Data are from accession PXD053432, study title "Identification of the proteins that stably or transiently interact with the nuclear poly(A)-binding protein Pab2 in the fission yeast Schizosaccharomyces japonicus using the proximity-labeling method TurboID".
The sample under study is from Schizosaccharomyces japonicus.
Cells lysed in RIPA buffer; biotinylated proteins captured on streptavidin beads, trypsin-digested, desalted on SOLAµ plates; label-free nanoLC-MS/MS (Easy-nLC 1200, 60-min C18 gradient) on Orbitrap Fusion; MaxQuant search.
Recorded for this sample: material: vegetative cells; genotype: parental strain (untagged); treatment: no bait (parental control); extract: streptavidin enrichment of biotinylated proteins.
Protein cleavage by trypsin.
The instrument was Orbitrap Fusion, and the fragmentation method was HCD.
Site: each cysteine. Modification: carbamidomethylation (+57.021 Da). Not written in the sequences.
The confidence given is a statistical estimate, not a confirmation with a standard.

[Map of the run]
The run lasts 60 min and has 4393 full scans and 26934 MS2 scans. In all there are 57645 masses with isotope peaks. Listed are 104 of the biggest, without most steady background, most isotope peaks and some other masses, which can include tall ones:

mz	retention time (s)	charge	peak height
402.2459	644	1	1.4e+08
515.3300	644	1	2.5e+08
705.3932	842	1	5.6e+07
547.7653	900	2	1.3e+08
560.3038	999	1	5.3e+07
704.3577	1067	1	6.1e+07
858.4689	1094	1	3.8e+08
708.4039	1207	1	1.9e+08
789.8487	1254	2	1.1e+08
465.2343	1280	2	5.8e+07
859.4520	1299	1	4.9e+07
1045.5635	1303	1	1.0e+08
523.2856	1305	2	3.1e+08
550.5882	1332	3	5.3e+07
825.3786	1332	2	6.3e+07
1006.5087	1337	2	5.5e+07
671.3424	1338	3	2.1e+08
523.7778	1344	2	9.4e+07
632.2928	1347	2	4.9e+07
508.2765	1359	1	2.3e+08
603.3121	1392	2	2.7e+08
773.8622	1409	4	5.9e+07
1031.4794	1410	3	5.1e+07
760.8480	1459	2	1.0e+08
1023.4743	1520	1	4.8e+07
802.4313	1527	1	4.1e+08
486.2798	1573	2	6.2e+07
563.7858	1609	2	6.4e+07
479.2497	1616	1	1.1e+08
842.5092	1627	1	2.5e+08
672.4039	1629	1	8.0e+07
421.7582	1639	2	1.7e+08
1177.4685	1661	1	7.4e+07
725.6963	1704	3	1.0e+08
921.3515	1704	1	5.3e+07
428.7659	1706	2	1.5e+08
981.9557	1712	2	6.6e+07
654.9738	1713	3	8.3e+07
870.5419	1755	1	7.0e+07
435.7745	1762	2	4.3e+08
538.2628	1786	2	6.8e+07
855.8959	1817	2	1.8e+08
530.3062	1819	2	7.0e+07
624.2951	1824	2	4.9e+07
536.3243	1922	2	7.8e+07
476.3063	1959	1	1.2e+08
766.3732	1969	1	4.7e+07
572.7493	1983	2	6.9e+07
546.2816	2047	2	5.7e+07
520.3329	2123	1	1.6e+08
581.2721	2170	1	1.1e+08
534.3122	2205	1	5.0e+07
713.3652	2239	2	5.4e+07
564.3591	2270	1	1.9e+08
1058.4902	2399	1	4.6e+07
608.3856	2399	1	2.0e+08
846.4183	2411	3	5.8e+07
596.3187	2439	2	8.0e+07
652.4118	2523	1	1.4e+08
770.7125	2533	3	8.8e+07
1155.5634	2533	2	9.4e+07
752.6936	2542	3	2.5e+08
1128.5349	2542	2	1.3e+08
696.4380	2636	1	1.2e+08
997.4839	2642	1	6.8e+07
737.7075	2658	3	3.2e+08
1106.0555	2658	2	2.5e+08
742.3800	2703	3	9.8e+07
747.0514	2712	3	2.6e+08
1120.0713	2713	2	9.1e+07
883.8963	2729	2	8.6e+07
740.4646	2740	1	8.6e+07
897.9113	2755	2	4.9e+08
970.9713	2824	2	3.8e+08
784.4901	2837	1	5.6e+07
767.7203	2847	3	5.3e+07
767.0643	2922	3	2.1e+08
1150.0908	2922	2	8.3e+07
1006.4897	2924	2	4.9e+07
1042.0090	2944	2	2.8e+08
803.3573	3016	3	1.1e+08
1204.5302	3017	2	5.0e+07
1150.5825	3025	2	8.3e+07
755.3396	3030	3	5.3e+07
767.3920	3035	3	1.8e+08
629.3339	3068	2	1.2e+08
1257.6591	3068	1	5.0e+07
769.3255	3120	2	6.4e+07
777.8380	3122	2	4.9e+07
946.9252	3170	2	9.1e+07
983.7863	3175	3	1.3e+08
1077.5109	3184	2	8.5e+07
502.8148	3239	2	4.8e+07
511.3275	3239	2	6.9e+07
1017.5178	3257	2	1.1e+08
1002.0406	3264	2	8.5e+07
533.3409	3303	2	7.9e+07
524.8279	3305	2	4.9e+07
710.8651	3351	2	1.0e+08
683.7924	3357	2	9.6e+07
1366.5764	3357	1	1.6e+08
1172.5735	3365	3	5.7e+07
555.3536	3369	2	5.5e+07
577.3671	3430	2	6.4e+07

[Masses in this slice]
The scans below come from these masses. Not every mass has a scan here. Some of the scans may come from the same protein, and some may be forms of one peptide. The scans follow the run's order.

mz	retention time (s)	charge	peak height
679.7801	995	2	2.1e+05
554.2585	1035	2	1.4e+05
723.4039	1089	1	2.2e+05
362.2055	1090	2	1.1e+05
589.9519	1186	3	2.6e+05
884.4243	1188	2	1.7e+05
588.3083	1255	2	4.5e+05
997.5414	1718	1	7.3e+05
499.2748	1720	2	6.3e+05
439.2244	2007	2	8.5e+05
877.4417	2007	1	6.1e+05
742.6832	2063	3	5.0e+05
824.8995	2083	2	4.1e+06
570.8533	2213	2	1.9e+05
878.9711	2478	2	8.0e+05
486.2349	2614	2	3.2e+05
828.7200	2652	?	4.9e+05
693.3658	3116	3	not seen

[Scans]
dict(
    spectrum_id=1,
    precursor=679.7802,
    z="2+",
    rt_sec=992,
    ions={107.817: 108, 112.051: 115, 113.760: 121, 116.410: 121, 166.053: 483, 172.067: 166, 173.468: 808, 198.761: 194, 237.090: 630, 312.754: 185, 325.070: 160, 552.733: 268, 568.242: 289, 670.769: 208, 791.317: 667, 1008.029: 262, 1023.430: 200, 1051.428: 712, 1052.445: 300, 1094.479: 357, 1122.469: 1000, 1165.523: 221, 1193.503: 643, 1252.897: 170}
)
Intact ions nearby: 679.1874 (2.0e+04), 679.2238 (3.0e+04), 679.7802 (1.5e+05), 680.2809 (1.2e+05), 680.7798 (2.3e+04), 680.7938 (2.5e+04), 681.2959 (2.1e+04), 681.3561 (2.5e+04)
Peak assignments:
- 166.053: y1
- 237.090: y2
- 568.242: y5
- 791.317: b7
- 1051.428: b9
- 1122.469: b10
- 1193.503: b11
- 552.733: b10-H2O^2
- 1023.430: a9
- 1094.479: a10
- 670.769: parent-H2O^2
Top candidate: TDRDESSPYAAM(ox) - 85%
Protein: 40S ribosomal protein S14 (rps14a, B6JY89)

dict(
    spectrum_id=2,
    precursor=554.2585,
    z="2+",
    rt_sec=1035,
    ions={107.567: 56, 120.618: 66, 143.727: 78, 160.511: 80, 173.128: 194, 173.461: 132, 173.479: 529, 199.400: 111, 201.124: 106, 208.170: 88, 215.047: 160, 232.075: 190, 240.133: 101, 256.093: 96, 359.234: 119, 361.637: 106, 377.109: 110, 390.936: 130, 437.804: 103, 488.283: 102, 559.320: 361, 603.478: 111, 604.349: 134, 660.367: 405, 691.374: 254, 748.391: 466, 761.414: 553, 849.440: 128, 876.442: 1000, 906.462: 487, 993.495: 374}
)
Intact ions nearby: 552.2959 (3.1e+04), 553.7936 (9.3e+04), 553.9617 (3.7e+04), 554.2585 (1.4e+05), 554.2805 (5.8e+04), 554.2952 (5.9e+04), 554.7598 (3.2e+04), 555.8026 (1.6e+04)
Peak assignments:
- 488.283: y4
- 559.320: y5
- 660.367: y6
- 761.414: y7
- 876.442: y8
- 232.075: b2
- 377.109: internal CDT
Top candidate: ACDTTAEIAR - 99%
Protein: Karyopherin Sal3 (sal3, B6K319)

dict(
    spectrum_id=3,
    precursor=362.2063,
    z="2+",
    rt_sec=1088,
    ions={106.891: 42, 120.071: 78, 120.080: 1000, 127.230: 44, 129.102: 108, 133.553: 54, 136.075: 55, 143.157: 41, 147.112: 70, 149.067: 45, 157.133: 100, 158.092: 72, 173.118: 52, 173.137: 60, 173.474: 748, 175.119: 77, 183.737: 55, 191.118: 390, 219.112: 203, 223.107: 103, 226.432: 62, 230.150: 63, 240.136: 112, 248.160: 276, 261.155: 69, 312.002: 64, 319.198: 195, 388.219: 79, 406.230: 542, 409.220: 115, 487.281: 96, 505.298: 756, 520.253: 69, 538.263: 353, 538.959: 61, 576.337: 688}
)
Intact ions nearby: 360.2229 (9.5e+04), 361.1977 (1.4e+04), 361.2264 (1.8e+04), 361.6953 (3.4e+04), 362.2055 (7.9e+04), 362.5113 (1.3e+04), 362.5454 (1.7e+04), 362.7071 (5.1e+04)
Peak assignments:
- 147.112: y1
- 248.160: y2
- 319.198: y3
- 406.230: y4
- 505.298: y5
- 576.337: y6
- 219.112: b2
- 129.102: y1-H2O
- 230.150: y2-H2O
- 388.219: y4-H2O
- 191.118: a2
- 120.080: immonium F
Top candidate: FAVSATK - 98%
Protein: Superoxide dismutase (sod2, B6K3W1)

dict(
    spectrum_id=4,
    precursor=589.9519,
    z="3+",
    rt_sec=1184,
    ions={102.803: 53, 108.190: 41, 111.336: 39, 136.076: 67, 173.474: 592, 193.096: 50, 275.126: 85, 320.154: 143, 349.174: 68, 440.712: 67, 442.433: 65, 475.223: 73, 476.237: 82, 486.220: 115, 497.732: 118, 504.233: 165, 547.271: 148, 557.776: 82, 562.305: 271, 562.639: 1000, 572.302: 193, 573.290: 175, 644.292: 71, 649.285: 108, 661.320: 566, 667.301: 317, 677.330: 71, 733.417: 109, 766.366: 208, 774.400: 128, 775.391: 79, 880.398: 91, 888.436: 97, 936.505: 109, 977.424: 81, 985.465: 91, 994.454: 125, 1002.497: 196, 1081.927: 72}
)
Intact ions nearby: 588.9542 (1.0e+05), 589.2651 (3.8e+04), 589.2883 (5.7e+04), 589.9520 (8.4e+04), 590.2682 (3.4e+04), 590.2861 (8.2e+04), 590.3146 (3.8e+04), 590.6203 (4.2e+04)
Peak assignments:
- 476.237: y4
- 547.271: y5
- 661.320: y6
- 774.400: y7
- 888.436: y8
- 1002.497: y9
- 275.126: b2
- 504.233: b4
- 667.301: b5
- 766.366: b6
- 880.398: b7
- 440.712: b7^2
- 994.454: b8
- 497.732: b8^2
- 644.292: y6-NH3
- 985.465: y9-NH3
- 486.220: b4-H2O
- 649.285: b5-H2O
- 977.424: b8-NH3
- 136.076: immonium Y
Top candidate: HHQTYVNNLNAAEEK - 99%
Protein: Superoxide dismutase (sod2, B6K3W1)

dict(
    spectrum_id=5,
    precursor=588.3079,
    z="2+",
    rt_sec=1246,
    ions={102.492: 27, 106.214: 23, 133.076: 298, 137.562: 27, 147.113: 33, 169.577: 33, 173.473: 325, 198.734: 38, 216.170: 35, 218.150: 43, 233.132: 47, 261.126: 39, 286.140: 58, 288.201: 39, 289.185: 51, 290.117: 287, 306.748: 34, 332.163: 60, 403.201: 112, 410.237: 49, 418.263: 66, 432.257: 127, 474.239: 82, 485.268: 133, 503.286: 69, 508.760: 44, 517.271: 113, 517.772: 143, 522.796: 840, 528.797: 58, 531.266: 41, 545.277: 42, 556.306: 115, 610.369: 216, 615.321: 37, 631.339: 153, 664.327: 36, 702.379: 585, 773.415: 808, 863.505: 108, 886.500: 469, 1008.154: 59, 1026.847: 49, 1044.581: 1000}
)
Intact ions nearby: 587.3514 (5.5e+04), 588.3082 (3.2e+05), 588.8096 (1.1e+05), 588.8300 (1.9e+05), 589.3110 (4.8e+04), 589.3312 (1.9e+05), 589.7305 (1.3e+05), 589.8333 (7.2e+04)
Peak assignments:
- 147.113: y1
- 218.150: y2
- 289.185: y3
- 503.286: y5
- 631.339: y6
- 702.379: y7
- 773.415: y8
- 886.500: y9
- 517.271: y10^2
- 290.117: b3
- 403.201: b4
- 474.239: b5
- 545.277: b6
- 485.268: y5-H2O
- 508.760: y10-NH3^2
- 410.237: b5-CH4SO
- 556.306: parent-CH4SO^2
- 233.132: internal M(ox)L-CO
- 261.126: internal M(ox)L
- 286.140: internal DVA
- 332.163: internal AM(ox)L
- 517.772: y10^2 13C
Top candidate: AAM(ox)LAAQDVAAK - 99%
Protein: 40S ribosomal protein S14 (rps14a, B6JY89)

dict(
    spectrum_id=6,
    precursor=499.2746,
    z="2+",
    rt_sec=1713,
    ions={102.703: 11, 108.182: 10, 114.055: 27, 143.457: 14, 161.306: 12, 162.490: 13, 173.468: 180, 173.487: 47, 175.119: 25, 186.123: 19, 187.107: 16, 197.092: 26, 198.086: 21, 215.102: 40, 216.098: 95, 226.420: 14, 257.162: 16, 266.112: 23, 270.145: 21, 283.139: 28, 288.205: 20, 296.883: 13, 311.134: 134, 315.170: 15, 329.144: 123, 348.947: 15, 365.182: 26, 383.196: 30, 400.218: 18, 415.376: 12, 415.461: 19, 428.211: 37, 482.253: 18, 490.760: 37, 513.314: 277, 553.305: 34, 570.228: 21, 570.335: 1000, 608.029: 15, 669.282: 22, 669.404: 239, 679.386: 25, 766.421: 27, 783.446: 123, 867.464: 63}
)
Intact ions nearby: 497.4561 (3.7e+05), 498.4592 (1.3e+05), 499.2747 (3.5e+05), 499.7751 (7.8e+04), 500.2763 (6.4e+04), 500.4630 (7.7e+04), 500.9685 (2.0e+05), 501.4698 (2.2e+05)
Peak assignments:
- 175.119: y1
- 288.205: y2
- 513.314: y4
- 257.162: y4^2
- 570.335: y5
- 669.404: y6
- 783.446: y7
- 114.055: b1
- 215.102: b2
- 329.144: b3
- 428.211: b4
- 553.305: y5-NH3
- 766.421: y7-NH3
- 867.464: y8-NH3
- 197.092: b2-H2O
- 311.134: b3-H2O
- 187.107: a2
- 400.218: a4
- 490.760: parent-NH3^2
- 198.086: internal TN-H2O
- 216.098: internal TN
- 283.139: internal GPQ
Top candidate: (ac)-ATNVGPQIR - 99%
Protein: 40S ribosomal protein S14 (rps14a, B6JY89)

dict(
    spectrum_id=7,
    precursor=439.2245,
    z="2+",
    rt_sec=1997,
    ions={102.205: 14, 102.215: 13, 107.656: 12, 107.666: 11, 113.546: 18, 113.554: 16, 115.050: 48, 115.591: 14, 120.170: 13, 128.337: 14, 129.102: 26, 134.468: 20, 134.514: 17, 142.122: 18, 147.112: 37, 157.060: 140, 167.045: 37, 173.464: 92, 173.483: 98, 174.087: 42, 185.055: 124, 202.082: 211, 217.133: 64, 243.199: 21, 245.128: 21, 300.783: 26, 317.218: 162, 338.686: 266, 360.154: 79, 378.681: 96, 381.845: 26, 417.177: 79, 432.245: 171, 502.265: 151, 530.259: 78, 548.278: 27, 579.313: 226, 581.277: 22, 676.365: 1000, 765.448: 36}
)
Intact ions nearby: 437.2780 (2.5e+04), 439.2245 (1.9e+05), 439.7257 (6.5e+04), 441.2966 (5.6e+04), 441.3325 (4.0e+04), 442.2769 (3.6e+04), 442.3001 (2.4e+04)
Peak assignments:
- 147.112: y1
- 317.218: y3
- 432.245: y4
- 579.313: y5
- 676.365: y6
- 338.686: y6^2
- 202.082: b2
- 129.102: y1-H2O
- 185.055: b2-NH3
- 174.087: a2
- 217.133: internal PF-CO
- 245.128: internal PF
- 360.154: internal PFD
- 417.177: internal PFDG
- 530.259: internal PFDGL
Top candidate: SNPFDGLK - 99%
Protein: ATP-dependent DNA helicase Rhp16b (rhp1602, B6K618)

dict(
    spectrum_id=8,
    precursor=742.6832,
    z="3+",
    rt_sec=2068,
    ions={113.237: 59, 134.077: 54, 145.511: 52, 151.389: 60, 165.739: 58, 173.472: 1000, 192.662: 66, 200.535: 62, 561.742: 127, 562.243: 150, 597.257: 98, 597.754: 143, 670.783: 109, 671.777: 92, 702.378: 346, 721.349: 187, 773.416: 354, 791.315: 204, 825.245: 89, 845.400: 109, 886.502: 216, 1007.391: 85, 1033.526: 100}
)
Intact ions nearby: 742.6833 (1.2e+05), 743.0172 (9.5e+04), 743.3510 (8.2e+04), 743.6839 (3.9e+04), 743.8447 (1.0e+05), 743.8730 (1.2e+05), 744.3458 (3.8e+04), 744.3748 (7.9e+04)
Relative to scan 5, the neutral mass is about 1050.43 Da heavier. Shared peaks include scan 5's y7, y8 and y9.
Peak assignments:
- 702.378: y7
- 773.416: y8
- 886.502: y9
- 1033.526: y10
- 791.315: b7
- 561.742: b10^2
- 597.257: b11^2
- 670.783: b12^2
- 721.349: parent-CH4SO^3
- 562.243: b10^2 13C
- 597.754: b11^2 13C
Top candidate: TDRDESSPYAAM(ox)LAAQDVAAK - 90%
Protein: 40S ribosomal protein S14 (rps14a, B6JY89)

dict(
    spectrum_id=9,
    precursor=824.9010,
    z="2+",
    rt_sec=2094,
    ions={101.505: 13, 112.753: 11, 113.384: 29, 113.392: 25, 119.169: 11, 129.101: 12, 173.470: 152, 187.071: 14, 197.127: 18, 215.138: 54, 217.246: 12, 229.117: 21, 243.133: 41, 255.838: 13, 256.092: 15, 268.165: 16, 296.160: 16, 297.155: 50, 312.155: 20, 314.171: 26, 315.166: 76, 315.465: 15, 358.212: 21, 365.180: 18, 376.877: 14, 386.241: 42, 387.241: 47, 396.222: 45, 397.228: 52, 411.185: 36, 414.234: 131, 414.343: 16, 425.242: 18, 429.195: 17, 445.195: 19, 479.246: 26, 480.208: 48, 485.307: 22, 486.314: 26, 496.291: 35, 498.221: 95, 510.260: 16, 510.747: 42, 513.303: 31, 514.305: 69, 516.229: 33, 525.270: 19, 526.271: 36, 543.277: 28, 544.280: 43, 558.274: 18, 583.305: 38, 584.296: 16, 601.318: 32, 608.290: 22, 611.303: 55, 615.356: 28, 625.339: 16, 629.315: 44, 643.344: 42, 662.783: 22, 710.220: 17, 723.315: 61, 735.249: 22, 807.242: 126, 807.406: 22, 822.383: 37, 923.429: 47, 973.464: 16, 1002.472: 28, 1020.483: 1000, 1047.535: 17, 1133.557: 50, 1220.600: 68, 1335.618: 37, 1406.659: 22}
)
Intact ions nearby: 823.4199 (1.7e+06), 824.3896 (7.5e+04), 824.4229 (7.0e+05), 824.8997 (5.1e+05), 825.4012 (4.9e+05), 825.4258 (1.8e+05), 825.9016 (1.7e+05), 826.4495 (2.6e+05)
Peak assignments:
- 479.246: y5
- 608.290: y6
- 723.315: y7
- 822.383: y8
- 923.429: y9
- 1020.483: y10
- 510.747: y10^2
- 1133.557: y11
- 1220.600: y12
- 1335.618: y13
- 1406.659: y14
- 243.133: b2
- 314.171: b3
- 429.195: b4
- 516.229: b5
- 629.315: b6
- 129.101: y1-H2O
- 1002.472: y10-H2O
- 558.274: y11-H2O^2
- 296.160: b3-H2O
- 411.185: b4-H2O
- 498.221: b5-H2O
- 611.303: b6-H2O
- 215.138: a2
- 601.318: a6
- 187.071: internal AD
- 445.195: internal TVDE
Top candidate: ELADSLPTVDESSSAK - 99%
Protein: ATP-dependent DNA helicase Rhp16b (rhp1602, B6K618)

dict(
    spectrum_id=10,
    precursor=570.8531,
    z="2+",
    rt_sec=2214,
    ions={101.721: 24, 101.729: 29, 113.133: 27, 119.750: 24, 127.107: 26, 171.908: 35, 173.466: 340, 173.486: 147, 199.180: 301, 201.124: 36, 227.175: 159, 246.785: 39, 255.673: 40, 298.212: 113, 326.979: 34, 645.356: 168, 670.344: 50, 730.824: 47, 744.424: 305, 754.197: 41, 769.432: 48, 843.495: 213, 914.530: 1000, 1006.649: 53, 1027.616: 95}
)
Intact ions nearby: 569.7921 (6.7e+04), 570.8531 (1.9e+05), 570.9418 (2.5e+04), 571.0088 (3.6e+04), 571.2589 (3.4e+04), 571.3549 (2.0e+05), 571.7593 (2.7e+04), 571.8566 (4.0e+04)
Peak assignments:
- 645.356: y5
- 744.424: y6
- 843.495: y7
- 914.530: y8
- 1027.616: y9
- 227.175: b2
- 298.212: b3
- 199.180: a2
Top candidate: IIAVVEQQLK - 99%
Protein: Karyopherin Sal3 (sal3, B6K319)

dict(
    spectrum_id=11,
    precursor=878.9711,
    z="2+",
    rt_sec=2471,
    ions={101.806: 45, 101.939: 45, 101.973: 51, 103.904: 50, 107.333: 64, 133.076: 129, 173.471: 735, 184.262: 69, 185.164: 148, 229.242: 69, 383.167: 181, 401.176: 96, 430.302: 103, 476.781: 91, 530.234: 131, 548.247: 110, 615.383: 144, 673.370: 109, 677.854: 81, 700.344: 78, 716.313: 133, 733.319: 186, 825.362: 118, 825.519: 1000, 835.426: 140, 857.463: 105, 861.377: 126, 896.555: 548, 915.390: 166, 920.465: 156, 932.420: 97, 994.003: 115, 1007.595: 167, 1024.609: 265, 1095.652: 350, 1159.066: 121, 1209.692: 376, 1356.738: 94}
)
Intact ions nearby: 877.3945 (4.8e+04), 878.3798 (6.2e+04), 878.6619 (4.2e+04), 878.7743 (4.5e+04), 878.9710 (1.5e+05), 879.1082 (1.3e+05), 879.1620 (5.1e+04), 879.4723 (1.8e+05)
Peak assignments:
- 430.302: y4
- 615.383: y6
- 825.519: y8
- 896.555: y9
- 1024.609: y10
- 1095.652: y11
- 1209.692: y12
- 401.176: b6
- 548.247: b7
- 733.319: b9
- 861.377: b10
- 932.420: b11
- 1007.595: y10-NH3
- 383.167: b6-H2O
- 530.234: b7-H2O
- 915.390: b11-NH3
Top candidate: SAGGGAFNAQAPLGQAIVK - 90%
Protein: Superoxide dismutase (sod2, B6K3W1)

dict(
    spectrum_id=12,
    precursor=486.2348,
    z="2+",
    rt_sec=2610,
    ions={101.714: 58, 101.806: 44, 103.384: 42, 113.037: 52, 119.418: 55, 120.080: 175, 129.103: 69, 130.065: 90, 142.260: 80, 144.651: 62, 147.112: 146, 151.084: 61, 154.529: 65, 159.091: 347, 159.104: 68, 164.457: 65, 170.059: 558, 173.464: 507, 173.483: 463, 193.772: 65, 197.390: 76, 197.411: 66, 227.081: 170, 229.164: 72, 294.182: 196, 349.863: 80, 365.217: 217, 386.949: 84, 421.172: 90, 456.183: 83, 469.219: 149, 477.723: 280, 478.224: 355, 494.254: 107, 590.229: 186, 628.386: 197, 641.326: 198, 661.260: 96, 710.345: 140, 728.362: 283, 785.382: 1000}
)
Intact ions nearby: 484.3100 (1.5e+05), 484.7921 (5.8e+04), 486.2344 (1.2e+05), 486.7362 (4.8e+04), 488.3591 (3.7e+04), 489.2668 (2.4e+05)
Peak assignments:
- 147.112: y1
- 294.182: y2
- 365.217: y3
- 494.254: y4
- 641.326: y5
- 728.362: y6
- 785.382: y7
- 129.103: y1-H2O
- 710.345: y6-H2O
- 477.723: parent-NH3^2
- 421.172: internal GSFE
- 120.080: immonium F
- 159.091: immonium W
Top candidate: WGSFEAFK - 99%
Protein: Superoxide dismutase (sod2, B6K3W1)

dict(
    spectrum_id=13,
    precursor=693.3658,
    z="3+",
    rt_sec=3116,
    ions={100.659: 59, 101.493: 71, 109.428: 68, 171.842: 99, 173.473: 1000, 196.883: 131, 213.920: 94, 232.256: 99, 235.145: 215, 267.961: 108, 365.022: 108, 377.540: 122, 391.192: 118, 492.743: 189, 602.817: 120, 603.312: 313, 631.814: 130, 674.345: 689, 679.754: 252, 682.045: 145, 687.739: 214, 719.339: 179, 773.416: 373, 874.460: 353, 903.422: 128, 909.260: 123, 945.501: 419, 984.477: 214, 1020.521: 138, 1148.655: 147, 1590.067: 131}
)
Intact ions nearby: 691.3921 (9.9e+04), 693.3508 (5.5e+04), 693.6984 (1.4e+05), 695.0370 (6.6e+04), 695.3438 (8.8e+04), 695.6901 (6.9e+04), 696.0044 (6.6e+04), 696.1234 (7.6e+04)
Peak assignments:
- 603.312: y6
- 674.345: y7
- 773.416: y8
- 874.460: y9
- 945.501: y10
- 391.192: b3
- 719.339: b6
- 235.145: a2
Top candidate: YVQEQAVTTIATVADAAAQK - 90%
Protein: Karyopherin Sal3 (sal3, B6K319)

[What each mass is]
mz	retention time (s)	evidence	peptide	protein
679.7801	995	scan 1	TDRDESSPYAAM(ox)	rps14a
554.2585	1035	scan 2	ACDTTAEIAR	sal3
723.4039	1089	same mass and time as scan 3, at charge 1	FAVSATK	sod2
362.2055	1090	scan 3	FAVSATK	sod2
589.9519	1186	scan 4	HHQTYVNNLNAAEEK	sod2
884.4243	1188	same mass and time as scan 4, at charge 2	HHQTYVNNLNAAEEK	sod2
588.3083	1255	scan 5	AAM(ox)LAAQDVAAK	rps14a
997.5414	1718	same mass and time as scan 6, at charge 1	(ac)-ATNVGPQIR	rps14a
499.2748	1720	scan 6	(ac)-ATNVGPQIR	rps14a
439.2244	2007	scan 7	SNPFDGLK	ATP-dependent DNA helicase Rhp16b (B6K618)
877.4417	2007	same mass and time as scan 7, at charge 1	SNPFDGLK	ATP-dependent DNA helicase Rhp16b (B6K618)
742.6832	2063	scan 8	TDRDESSPYAAM(ox)LAAQDVAAK	rps14a
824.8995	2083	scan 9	ELADSLPTVDESSSAK	ATP-dependent DNA helicase Rhp16b (B6K618)
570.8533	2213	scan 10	IIAVVEQQLK	sal3
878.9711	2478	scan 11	SAGGGAFNAQAPLGQAIVK	sod2
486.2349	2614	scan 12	WGSFEAFK	sod2
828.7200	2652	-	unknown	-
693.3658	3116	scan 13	YVQEQAVTTIATVADAAAQK	sal3

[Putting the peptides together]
- Scans 1, 5, 6 and 8: 4 peptides of 40S ribosomal protein S14 (rps14a, B6JY89). These scans cover residues 2-10 and 52-72 of its 139 residues.
- Scans 2, 10 and 13: 3 peptides of Karyopherin Sal3 (sal3, B6K319). These scans cover residues 118-127, 510-529 and 797-806 of its 1094 residues.
- Scans 3, 4, 11 and 12: 4 peptides of Superoxide dismutase (sod2, B6K3W1). These scans cover residues 15-21, 54-68, 107-125 and 127-134 of its 217 residues.
- Scans 7 and 9: 2 peptides of ATP-dependent DNA helicase Rhp16b (rhp1602, B6K618). These scans cover residues 32-55 of its 850 residues.